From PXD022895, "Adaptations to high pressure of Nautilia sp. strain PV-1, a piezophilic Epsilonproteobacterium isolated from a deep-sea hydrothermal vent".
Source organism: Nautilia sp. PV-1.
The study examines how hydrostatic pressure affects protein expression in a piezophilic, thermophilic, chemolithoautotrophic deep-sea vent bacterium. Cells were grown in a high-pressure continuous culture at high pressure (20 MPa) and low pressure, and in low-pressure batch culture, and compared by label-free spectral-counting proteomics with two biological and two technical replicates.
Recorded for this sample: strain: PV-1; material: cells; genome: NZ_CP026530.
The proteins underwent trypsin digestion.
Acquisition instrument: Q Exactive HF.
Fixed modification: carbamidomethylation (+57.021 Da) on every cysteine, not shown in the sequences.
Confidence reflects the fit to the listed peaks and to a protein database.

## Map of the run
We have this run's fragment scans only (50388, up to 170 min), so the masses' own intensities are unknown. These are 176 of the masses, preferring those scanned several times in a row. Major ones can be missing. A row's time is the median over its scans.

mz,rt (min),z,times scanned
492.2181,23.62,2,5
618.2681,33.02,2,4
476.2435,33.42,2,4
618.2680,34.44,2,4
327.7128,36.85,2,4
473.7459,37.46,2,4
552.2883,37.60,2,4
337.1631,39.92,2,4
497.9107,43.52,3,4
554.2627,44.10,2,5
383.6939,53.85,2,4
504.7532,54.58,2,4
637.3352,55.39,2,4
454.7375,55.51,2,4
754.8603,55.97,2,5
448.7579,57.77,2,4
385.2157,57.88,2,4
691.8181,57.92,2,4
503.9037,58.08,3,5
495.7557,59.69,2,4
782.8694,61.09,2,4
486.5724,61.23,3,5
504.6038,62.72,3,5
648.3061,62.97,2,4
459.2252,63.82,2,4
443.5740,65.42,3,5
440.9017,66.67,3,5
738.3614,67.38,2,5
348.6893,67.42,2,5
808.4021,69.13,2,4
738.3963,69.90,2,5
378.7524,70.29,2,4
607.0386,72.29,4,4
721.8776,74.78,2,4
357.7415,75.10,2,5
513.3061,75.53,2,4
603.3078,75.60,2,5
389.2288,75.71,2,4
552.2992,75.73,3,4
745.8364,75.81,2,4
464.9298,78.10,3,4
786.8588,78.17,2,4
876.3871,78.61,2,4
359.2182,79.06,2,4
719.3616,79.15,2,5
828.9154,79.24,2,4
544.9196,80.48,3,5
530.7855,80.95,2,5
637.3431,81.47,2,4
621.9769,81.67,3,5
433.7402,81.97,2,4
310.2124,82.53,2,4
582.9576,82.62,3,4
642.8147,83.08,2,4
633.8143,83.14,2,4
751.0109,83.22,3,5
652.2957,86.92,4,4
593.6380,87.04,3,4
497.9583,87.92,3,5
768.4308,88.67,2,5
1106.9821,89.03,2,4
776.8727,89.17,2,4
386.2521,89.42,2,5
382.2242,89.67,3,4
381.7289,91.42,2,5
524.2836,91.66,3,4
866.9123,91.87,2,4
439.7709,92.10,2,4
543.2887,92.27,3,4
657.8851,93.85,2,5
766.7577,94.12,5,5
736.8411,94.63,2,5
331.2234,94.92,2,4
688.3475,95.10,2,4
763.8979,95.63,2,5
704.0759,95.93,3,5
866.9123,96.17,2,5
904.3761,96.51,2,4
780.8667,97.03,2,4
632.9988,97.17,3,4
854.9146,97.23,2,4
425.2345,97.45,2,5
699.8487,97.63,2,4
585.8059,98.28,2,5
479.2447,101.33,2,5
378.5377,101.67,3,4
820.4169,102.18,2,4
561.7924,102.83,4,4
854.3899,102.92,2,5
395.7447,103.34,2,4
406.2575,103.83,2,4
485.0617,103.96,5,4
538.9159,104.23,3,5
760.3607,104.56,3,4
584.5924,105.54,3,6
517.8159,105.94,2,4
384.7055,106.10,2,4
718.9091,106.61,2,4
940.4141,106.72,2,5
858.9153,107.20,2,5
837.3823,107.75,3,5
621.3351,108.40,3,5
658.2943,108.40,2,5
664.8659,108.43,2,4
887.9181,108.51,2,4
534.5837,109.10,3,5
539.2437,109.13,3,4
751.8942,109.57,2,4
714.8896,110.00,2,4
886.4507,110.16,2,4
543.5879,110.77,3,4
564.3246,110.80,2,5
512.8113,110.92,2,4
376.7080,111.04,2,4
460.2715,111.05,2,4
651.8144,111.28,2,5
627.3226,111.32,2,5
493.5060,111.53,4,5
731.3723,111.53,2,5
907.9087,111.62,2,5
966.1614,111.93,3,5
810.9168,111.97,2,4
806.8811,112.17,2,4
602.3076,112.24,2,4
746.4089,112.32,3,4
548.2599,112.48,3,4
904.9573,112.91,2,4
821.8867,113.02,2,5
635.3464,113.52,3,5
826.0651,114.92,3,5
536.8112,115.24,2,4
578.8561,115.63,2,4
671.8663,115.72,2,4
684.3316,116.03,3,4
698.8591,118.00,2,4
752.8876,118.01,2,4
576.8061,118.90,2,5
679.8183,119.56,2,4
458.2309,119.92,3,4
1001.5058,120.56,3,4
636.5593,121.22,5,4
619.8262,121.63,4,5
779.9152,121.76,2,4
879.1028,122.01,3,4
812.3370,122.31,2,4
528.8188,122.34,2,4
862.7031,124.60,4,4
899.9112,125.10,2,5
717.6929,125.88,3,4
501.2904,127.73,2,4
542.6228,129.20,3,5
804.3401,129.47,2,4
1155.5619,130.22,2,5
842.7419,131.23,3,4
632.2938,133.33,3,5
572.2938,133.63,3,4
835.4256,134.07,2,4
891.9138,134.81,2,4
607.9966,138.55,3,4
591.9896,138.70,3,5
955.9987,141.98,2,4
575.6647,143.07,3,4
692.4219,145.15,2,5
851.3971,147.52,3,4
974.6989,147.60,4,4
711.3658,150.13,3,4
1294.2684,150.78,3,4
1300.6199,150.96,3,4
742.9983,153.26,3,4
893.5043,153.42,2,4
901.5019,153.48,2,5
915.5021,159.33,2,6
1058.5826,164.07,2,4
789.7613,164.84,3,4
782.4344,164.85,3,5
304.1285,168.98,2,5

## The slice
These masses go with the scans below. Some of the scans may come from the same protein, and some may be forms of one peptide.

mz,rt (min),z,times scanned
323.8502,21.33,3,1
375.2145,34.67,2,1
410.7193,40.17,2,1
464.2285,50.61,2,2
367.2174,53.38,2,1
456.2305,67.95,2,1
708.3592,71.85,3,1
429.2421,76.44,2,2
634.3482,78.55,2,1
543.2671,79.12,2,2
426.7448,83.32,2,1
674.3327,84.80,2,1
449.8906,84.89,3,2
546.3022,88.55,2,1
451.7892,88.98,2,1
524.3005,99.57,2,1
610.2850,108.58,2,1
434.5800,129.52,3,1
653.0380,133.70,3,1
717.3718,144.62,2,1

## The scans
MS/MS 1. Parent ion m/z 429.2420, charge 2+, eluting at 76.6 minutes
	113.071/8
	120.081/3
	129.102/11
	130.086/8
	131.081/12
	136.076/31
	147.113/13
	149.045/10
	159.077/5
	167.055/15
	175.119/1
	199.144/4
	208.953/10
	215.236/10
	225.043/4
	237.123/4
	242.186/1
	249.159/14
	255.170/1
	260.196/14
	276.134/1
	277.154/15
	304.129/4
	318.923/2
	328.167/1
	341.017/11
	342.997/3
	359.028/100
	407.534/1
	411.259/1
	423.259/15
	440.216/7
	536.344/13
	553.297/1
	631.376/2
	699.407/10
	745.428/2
Match: GTYLYLK
Confidence in the match: probable
Matched peaks: 129.102 is y1-H2O | 130.086 is y1-NH3 | 131.081 is a2 | 136.076 is imm. Y | 147.113 is y1 | 159.077 is b2 | 242.186 is y2-H2O | 260.196 is y2 | 304.129 is b3-H2O | 423.259 is y3 | 440.216 is int(YLY) | 536.344 is y4 | 699.407 is y5

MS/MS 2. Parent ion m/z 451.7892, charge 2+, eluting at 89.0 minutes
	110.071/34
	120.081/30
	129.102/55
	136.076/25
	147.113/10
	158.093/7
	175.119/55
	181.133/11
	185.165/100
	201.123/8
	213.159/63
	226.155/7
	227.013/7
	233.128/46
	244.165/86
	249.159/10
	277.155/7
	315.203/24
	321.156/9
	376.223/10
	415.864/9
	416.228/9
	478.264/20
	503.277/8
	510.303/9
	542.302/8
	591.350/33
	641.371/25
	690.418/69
Match: VLVIYAPK
Confidence in the match: confident
Matched peaks: 129.102 is y1-H2O | 136.076 is imm. Y | 147.113 is y1 | 185.165 is a2 | 213.159 is b2 | 226.155 is y2-H2O | 244.165 is y2 | 249.159 is int(IY-CO) | 277.155 is int(IY) | 315.203 is y3 | 376.223 is int(VIY) | 478.264 is y4 | 591.350 is y5 | 690.418 is y6

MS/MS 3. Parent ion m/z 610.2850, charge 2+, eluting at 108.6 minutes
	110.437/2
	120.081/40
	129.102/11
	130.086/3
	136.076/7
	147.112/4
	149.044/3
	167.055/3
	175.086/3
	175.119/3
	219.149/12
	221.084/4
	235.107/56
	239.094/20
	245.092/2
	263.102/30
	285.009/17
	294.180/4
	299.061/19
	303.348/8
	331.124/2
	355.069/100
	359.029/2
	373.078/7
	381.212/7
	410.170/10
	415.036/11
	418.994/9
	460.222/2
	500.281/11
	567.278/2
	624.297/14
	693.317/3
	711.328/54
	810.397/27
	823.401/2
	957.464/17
Match: DFFVSGGESFK
Confidence in the match: confident
Matched peaks: 120.081 is imm. F | 129.102 is y1-H2O | 130.086 is y1-NH3 | 147.112 is y1 | 235.107 is a2 | 245.092 is b2-H2O | 263.102 is b2 | 294.180 is y2 | 331.124 is int(SGGE) | 381.212 is y3 | 410.170 is b3 | 567.278 is y5 | 624.297 is y6 | 693.317 is y7-H2O | 711.328 is y7 | 810.397 is y8 | 957.464 is y9

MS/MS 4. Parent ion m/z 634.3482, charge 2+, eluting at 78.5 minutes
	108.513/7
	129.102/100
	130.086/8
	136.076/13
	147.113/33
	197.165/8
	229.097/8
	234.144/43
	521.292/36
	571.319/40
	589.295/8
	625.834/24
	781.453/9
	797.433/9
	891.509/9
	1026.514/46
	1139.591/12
Match: KIDNYLSSLSK
Confidence in the match: confident
Matched peaks: 129.102 is y1-H2O | 130.086 is y1-NH3 | 136.076 is imm. Y | 147.113 is y1 | 234.144 is y2 | 521.292 is y5 | 625.834 is parent-NH3++ | 797.433 is y7 | 1026.514 is y9 | 1139.591 is y10

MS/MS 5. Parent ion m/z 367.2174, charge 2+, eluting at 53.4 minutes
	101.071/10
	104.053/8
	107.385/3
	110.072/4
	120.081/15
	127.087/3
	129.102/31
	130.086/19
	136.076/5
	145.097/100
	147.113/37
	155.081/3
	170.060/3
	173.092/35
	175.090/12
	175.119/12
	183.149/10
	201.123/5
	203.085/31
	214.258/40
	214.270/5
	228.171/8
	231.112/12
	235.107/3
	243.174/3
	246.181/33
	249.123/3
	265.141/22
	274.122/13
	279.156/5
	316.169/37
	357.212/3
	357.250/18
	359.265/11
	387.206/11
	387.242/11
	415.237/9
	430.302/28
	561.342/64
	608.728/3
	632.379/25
Match: TAMALVK
Confidence in the match: confident
Matched peaks: 104.053 is imm. M | 129.102 is y1-H2O | 130.086 is y1-NH3 | 145.097 is a2 | 147.113 is y1 | 155.081 is b2-H2O | 173.092 is b2 | 175.090 is int(AM-CO) | 203.085 is int(AM) | 228.171 is y2-H2O | 246.181 is y2 | 274.122 is int(AMA) | 316.169 is int(MAL) | 359.265 is y3 | 387.206 is int(AMAL) | 415.237 is int(MALV) | 430.302 is y4 | 561.342 is y5 | 632.379 is y6

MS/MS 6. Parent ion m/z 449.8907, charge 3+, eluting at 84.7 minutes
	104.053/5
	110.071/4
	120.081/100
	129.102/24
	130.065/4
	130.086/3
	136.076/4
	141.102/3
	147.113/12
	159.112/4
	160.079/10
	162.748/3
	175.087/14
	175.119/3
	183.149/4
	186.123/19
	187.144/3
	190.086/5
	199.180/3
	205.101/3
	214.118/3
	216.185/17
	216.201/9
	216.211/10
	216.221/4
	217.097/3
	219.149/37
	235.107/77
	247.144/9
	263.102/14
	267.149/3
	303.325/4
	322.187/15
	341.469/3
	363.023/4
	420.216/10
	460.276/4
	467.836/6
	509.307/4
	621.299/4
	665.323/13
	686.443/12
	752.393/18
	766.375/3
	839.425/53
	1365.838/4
Compared with scan 3, this peptide measures about 128.09 Da heavier. The peaks in common include scan 3's b2 and y1. Moved by the same mass: scan 3's y3 to 509.307 (y4 here), y6 to 752.393 (y7 here), y7 to 839.425 (y8 here).
Match: DFFVSGGESFKK
Confidence in the match: probable
Matched peaks: 120.081 is imm. F | 129.102 is y1-H2O | 130.086 is y1-NH3 | 147.113 is y1 | 219.149 is int(FV-CO) | 235.107 is a2 | 247.144 is int(FV) | 263.102 is b2 | 420.216 is y8++ | 509.307 is y4 | 752.393 is y7 | 839.425 is y8

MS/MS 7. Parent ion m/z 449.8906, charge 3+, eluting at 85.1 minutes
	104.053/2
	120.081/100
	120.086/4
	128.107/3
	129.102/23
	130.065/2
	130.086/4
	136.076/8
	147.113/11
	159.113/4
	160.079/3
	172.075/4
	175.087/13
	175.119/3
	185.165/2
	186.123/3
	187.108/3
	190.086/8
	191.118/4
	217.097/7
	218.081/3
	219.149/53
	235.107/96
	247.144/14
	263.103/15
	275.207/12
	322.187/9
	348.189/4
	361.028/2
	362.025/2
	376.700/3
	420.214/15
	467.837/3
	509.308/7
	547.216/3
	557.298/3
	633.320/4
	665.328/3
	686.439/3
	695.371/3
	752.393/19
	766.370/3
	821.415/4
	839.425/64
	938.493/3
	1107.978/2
Same precursor as scan 6 and at about the same time. The peaks in common include scan 6's b2, y1, y4, y7, y8 and y8++.
Match: DFFVSGGESFKK
Confidence in the match: confident
Matched peaks: 120.081 is imm. F | 129.102 is y1-H2O | 130.086 is y1-NH3 | 147.113 is y1 | 159.113 is int(VS-CO) | 187.108 is int(VS) | 219.149 is int(FV-CO) | 235.107 is a2 | 247.144 is int(FV) | 263.103 is b2 | 275.207 is y2 | 348.189 is y6++ | 376.700 is y7++ | 420.214 is y8++ | 509.308 is y4 | 695.371 is y6 | 752.393 is y7 | 821.415 is y8-H2O | 839.425 is y8 | 938.493 is y9

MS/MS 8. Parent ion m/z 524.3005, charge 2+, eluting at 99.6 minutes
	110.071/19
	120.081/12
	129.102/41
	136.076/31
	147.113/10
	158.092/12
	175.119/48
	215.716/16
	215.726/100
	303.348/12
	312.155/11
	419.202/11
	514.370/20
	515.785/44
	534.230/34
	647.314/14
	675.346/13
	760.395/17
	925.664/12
Match: RFDDLLLR
Confidence in the match: probable
Matched peaks: 120.081 is imm. F | 158.092 is y1-NH3 | 175.119 is y1 | 419.202 is b3 | 514.370 is y4 | 515.785 is parent-NH3++ | 534.230 is b4 | 647.314 is b5 | 760.395 is b6

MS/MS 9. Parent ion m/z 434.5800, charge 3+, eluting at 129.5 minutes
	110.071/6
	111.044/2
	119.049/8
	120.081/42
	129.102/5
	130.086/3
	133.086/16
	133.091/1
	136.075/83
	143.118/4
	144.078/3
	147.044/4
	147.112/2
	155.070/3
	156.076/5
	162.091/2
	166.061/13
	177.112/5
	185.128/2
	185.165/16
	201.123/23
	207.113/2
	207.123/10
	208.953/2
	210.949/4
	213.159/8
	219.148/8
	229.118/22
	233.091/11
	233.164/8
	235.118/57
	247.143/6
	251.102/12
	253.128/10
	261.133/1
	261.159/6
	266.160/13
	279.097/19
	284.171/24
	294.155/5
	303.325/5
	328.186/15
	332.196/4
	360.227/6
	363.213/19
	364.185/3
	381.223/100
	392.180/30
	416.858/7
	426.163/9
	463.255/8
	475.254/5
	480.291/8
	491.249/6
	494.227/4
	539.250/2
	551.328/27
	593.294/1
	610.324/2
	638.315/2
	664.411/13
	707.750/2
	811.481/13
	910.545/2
Match: YDLVFLAVPHK
Confidence in the match: confident
Matched peaks: 110.071 is imm. H | 120.081 is imm. F | 129.102 is y1-H2O | 130.086 is y1-NH3 | 136.075 is imm. Y | 147.112 is y1 | 185.128 is int(LA) | 185.165 is int(LV-CO) | 201.123 is int(DL-CO) | 207.123 is int(PH-CO) | 213.159 is int(LV) | 219.148 is int(VF-CO) | 229.118 is int(DL) | 233.164 is int(FL-CO) | 235.118 is int(PH) | 247.143 is int(VF) | 251.102 is a2 | 261.159 is int(FL) | 266.160 is y2-H2O | 279.097 is b2 | 284.171 is y2 | 328.186 is int(DLV) | 332.196 is int(FLA) | 360.227 is int(LVF) | 363.213 is y3-H2O | 364.185 is a3 | 381.223 is y3 | 392.180 is b3 | 463.255 is a4 | 475.254 is int(DLVF) | 480.291 is y4 | 491.249 is b4 | 551.328 is y5 | 610.324 is a5 | 638.315 is b5 | 664.411 is y6 | 811.481 is y7 | 910.545 is y8

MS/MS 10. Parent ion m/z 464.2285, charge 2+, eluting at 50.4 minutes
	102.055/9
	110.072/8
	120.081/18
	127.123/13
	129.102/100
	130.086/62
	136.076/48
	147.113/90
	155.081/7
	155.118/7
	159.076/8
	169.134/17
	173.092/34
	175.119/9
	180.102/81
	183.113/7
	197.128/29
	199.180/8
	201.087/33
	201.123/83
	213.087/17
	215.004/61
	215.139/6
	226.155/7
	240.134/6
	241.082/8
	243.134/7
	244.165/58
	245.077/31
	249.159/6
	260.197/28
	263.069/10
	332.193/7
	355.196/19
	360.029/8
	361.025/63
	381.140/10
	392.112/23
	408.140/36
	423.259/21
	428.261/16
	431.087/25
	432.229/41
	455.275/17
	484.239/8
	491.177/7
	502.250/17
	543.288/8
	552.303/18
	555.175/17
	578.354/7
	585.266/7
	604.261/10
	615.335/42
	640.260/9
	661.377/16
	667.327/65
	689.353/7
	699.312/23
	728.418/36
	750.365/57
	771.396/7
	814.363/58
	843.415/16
Match: LM(ox)DEYIK
Confidence in the match: confident
Matched peaks: 102.055 is imm. E | 129.102 is y1-H2O | 130.086 is y1-NH3 | 136.076 is imm. Y | 147.113 is y1 | 197.128 is b2-CH4SO | 260.197 is y2 | 392.112 is int(M(ox)DE) | 408.140 is int(DEY) | 423.259 is y3 | 432.229 is parent-CH4SO++ | 552.303 is y4 | 555.175 is int(M(ox)DEY) | 604.261 is b5-CH4SO | 667.327 is y5 | 750.365 is y6-CH4SO | 814.363 is y6

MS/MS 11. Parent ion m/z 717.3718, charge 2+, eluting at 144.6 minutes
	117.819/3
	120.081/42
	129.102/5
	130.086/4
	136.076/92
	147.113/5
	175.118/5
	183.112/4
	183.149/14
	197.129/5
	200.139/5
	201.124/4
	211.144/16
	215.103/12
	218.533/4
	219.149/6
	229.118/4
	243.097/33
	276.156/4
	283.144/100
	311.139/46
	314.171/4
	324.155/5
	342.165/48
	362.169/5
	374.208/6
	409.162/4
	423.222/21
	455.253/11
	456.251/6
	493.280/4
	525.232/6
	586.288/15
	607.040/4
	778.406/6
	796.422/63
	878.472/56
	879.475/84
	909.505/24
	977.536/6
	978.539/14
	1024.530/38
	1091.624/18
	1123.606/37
Match: YFVDLPLYFEK
Confidence in the match: confident
Matched peaks: 120.081 is imm. F | 129.102 is y1-H2O | 130.086 is y1-NH3 | 136.076 is imm. Y | 147.113 is y1 | 183.149 is int(LP-CO) | 201.124 is int(DL-CO) | 211.144 is int(LP) | 215.103 is int(VD) | 229.118 is int(DL) | 276.156 is y2 | 283.144 is a2 | 311.139 is b2 | 362.169 is int(FVD) | 374.208 is int(PLY) | 423.222 is y3 | 455.253 is y7++ | 525.232 is b4 | 586.288 is y4 | 778.406 is y6-H2O | 796.422 is y6 | 909.505 is y7 | 1024.530 is y8 | 1123.606 is y9

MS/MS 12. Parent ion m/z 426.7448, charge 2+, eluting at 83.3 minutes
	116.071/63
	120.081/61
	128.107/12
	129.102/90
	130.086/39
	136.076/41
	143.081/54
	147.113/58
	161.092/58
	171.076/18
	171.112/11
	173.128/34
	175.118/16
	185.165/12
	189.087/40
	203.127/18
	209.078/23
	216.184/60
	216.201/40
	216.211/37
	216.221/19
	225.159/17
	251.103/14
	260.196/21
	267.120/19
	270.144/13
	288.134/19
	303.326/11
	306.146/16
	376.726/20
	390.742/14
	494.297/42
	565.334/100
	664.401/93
Match: STVASFLK
Confidence in the match: probable
Matched peaks: 120.081 is imm. F | 129.102 is y1-H2O | 130.086 is y1-NH3 | 147.113 is y1 | 161.092 is a2 | 171.076 is b2-H2O | 171.112 is int(VA) | 189.087 is b2 | 260.196 is y2 | 270.144 is b3-H2O | 288.134 is int(ASF-H2O) | 306.146 is int(ASF) | 494.297 is y4 | 565.334 is y5 | 664.401 is y6

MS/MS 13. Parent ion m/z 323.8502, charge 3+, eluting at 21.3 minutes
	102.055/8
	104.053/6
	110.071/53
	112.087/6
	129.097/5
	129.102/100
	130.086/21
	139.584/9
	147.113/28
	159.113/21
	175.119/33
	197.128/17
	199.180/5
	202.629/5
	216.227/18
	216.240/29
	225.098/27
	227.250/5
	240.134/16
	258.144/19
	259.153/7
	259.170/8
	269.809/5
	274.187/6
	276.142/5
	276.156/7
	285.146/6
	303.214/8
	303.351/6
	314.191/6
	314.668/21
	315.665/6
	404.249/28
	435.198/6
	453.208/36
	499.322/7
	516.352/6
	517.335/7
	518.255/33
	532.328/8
Match: HSVEIKEK
Confidence in the match: probable
Matched peaks: 102.055 is imm. E | 110.071 is imm. H | 129.102 is y1-H2O | 130.086 is y1-NH3 | 147.113 is y1 | 202.629 is y3++ | 225.098 is b2 | 258.144 is y2-H2O | 259.170 is y4++ | 276.156 is y2 | 404.249 is y3 | 435.198 is b4-H2O | 453.208 is b4 | 499.322 is y4-H2O | 517.335 is y4

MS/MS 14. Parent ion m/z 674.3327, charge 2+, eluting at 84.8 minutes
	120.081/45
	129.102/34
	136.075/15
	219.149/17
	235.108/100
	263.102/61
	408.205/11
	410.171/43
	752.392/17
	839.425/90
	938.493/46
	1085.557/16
The same neutral mass as scan 6, at another charge and at about the same time. The peaks in common include that scan's b2, y7 and y8.
Match: DFFVSGGESFKK
Confidence in the match: probable
Matched peaks: 120.081 is imm. F | 129.102 is y1-H2O | 235.108 is a2 | 263.102 is b2 | 410.171 is b3 | 752.392 is y7 | 839.425 is y8 | 938.493 is y9 | 1085.557 is y10

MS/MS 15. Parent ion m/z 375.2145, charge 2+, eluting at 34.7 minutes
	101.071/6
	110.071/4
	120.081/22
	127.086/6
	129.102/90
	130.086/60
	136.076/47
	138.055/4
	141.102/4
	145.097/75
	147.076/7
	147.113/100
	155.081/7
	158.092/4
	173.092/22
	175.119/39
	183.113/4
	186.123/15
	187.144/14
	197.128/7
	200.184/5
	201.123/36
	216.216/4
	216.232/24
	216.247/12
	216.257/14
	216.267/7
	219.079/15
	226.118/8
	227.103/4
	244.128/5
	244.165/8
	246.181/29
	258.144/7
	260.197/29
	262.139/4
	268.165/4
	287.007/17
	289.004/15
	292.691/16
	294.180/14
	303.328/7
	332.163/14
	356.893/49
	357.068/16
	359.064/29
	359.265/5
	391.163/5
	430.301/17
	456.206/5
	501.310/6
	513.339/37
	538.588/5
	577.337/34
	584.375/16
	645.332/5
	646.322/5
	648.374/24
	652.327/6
Compared with scan 5, this peptide measures about 15.99 Da heavier. Shared peaks include scan 5's b2, y1, y2, y3 and y4. Shifted by that mass: that scan's y5 to 577.337, y6 to 648.374.
Match: TAM(ox)ALVK
Confidence in the match: confident
Matched peaks: 129.102 is y1-H2O | 130.086 is y1-NH3 | 145.097 is a2 | 147.113 is y1 | 155.081 is b2-H2O | 173.092 is b2 | 246.181 is y2 | 332.163 is int(M(ox)AL) | 359.265 is y3 | 391.163 is b4 | 430.301 is y4 | 513.339 is y5-CH4SO | 577.337 is y5 | 584.375 is y6-CH4SO | 648.374 is y6

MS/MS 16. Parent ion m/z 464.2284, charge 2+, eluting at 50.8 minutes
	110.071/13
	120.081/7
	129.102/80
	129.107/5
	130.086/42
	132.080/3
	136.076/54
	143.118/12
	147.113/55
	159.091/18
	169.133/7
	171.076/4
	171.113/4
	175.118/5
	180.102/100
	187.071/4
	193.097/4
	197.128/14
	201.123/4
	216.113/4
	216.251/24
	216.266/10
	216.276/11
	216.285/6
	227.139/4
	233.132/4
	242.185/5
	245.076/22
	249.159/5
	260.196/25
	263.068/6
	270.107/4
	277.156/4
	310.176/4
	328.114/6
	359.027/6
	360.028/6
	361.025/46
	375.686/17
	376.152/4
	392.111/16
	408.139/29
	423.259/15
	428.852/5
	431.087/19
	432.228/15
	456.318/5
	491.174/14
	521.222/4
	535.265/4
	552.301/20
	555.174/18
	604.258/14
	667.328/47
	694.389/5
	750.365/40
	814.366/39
The same precursor as scan 10 and at about the same time. Shared peaks include that scan's y1, y2, y3, y4, y5 and y6.
Match: LM(ox)DEYIK
Confidence in the match: confident
Matched peaks: 129.102 is y1-H2O | 130.086 is y1-NH3 | 136.076 is imm. Y | 147.113 is y1 | 197.128 is b2-CH4SO | 233.132 is a2 | 242.185 is y2-H2O | 260.196 is y2 | 376.152 is b3 | 392.111 is int(M(ox)DE) | 408.139 is int(DEY) | 423.259 is y3 | 432.228 is parent-CH4SO++ | 521.222 is int(DEYI) | 552.301 is y4 | 555.174 is int(M(ox)DEY) | 604.258 is b5-CH4SO | 667.328 is y5 | 750.365 is y6-CH4SO | 814.366 is y6

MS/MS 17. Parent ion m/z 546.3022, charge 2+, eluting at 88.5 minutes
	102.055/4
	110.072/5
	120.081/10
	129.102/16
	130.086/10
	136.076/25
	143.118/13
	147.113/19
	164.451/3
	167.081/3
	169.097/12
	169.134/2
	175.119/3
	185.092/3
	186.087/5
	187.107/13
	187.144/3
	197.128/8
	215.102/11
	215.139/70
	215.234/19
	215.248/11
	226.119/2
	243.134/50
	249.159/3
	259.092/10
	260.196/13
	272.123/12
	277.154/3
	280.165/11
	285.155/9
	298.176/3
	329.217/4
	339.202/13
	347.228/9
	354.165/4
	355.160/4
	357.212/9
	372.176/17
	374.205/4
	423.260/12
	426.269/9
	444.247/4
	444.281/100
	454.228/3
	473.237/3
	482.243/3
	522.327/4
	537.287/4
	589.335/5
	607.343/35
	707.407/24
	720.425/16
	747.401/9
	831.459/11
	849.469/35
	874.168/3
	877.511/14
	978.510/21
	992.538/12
Match: none found

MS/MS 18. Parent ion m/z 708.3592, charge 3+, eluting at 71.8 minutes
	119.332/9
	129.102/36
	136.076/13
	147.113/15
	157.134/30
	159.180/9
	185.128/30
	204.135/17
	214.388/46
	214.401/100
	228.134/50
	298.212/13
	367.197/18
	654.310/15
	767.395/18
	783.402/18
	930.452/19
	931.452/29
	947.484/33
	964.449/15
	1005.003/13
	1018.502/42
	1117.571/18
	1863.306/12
Match: INLDHQEDKVYISAEYGK as its M+1 isotope
Confidence in the match: probable
Matched peaks: 129.102 is y1-H2O | 136.076 is imm. Y | 147.113 is y1 | 204.135 is y2 | 228.134 is b2 | 367.197 is y3 | 654.310 is y6 | 767.395 is y7 | 930.452 is y8 | 931.452 is y8 13C

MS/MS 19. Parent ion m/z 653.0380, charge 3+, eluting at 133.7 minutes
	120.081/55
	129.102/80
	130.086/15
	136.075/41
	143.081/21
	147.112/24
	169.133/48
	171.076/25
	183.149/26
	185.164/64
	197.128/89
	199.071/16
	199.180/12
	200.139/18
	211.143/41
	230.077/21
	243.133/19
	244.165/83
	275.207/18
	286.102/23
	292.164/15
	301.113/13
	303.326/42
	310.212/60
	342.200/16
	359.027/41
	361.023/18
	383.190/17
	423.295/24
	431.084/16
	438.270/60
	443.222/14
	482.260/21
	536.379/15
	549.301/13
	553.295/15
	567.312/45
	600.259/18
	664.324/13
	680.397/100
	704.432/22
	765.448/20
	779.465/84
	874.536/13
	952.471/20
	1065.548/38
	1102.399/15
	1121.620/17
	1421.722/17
Match: LPVLLDNANDLVLEYKK
Confidence in the match: confident
Matched peaks: 129.102 is y1-H2O | 130.086 is y1-NH3 | 136.075 is imm. Y | 147.112 is y1 | 169.133 is int(PV-CO) | 183.149 is a2 | 197.128 is int(PV) | 211.143 is b2 | 230.077 is int(DN) | 243.133 is int(LE) | 275.207 is y2 | 292.164 is int(YK) | 301.113 is int(DNA) | 310.212 is b3 | 342.200 is int(LLD) | 423.295 is b4 | 438.270 is y3 | 536.379 is b5 | 549.301 is y4-H2O | 567.312 is y4 | 680.397 is y5 | 765.448 is b7 | 779.465 is y6 | 874.536 is y7-H2O | 1065.548 is b10 | 1121.620 is y9 | 1421.722 is y12

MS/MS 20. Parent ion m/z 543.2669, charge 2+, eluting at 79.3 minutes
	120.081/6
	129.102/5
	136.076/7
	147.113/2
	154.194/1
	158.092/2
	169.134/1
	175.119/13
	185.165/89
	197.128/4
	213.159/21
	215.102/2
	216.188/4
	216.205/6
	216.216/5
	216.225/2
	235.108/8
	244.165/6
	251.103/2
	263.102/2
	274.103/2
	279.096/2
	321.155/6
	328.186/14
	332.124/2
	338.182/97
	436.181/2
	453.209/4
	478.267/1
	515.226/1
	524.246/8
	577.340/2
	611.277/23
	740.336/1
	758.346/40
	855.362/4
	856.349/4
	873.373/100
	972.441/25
Match: IVDFSADYR
Confidence in the match: confident
Matched peaks: 120.081 is imm. F | 136.076 is imm. Y | 158.092 is y1-NH3 | 175.119 is y1 | 185.165 is a2 | 213.159 is b2 | 215.102 is int(VD) | 235.108 is int(FS) | 251.103 is int(DY-CO) | 263.102 is int(DF) | 274.103 is int(SAD) | 279.096 is int(DY) | 321.155 is y2-NH3 | 328.186 is b3 | 338.182 is y2 | 436.181 is y3-NH3 | 453.209 is y3 | 524.246 is y4 | 611.277 is y5 | 740.336 is y6-H2O | 758.346 is y6 | 855.362 is y7-H2O | 856.349 is y7-NH3 | 873.373 is y7 | 972.441 is y8

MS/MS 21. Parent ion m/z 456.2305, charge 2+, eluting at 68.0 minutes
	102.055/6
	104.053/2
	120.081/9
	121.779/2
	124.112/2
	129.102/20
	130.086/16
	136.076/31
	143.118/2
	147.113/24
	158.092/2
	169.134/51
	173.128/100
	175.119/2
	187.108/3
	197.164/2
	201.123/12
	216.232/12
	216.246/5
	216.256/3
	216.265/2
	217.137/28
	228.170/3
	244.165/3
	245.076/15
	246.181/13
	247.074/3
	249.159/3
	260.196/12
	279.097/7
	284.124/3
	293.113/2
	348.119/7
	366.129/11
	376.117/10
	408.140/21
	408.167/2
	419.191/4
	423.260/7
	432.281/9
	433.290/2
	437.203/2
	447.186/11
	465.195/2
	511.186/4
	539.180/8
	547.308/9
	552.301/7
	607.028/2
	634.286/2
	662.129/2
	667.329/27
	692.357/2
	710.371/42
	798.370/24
Against scan 16, this peptide measures about 16.00 Da lighter. The peaks in common include that scan's y1, y2, y3, y4 and y5. Moved by the same mass: that scan's y6 to 798.370.
Match: LMDEYIK
Confidence in the match: confident
Matched peaks: 102.055 is imm. E | 104.053 is imm. M | 129.102 is y1-H2O | 130.086 is y1-NH3 | 136.076 is imm. Y | 147.113 is y1 | 217.137 is a2 | 260.196 is y2 | 376.117 is int(MDE) | 408.140 is int(DEY) | 423.260 is y3 | 539.180 is int(MDEY) | 552.301 is y4 | 667.329 is y5 | 798.370 is y6

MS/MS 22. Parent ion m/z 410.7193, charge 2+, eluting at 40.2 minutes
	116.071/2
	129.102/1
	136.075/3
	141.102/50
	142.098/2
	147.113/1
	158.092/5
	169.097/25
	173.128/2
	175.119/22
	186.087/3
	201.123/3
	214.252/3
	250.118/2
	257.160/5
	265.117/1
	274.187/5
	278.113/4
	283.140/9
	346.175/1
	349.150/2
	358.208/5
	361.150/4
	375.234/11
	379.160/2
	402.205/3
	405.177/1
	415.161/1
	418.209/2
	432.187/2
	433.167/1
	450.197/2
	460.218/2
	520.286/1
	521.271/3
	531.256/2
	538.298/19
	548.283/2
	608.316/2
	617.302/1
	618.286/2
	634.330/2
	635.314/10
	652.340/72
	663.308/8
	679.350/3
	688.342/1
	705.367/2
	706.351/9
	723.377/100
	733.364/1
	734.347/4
Match: unknown

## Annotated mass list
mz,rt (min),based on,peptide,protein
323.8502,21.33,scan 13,HSVEIKEK,argC
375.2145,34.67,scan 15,TAM(ox)ALVK,argC
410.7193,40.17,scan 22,unlabelled,-
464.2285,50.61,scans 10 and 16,LM(ox)DEYIK,Mce related protein (B9L9F0)
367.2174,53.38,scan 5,TAMALVK,argC
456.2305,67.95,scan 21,LMDEYIK,Mce related protein (B9L9F0)
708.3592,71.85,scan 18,INLDHQEDKVYISAEYGK as its M+1 isotope,Mce related protein (B9L9F0)
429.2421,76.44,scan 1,GTYLYLK,Mce related protein (B9L9F0)
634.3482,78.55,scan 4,KIDNYLSSLSK,Mce related protein (B9L9F0)
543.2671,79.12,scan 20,IVDFSADYR,argC
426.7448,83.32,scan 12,STVASFLK,coaE
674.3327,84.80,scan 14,DFFVSGGESFKK,Mce related protein (B9L9F0)
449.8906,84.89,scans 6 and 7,DFFVSGGESFKK,Mce related protein (B9L9F0)
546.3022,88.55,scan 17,unlabelled,-
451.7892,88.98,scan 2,VLVIYAPK,coaE
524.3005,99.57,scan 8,RFDDLLLR,Mce related protein (B9L9F0)
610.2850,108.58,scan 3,DFFVSGGESFK,Mce related protein (B9L9F0)
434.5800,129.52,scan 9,YDLVFLAVPHK,argC
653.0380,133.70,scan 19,LPVLLDNANDLVLEYKK,Mce related protein (B9L9F0)
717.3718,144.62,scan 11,YFVDLPLYFEK,coaE

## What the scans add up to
- Scans 1, 3, 4, 6, 7, 8, 10, 14, 16, 18, 19 and 21: 8 peptides of Mce related protein (NAMH_0855, B9L9F0, Nautilia profundicola). These scans cover residues 189-205, 242-248, 273-294, 344-369 and 416-422 of its 467 residues.
- Scans 2, 11 and 12: 3 peptides of Dephospho-CoA kinase (coaE, B9L767, Nautilia profundicola). These scans cover residues 21-28, 104-114 and 123-130 of its 189 residues.
- Scans 5, 9, 13, 15 and 20: 4 peptides of N-acetyl-gamma-glutamyl-phosphate reductase (argC, B9L824, Nautilia profundicola). These scans cover residues 67-84, 92-100 and 203-210 of its 325 residues.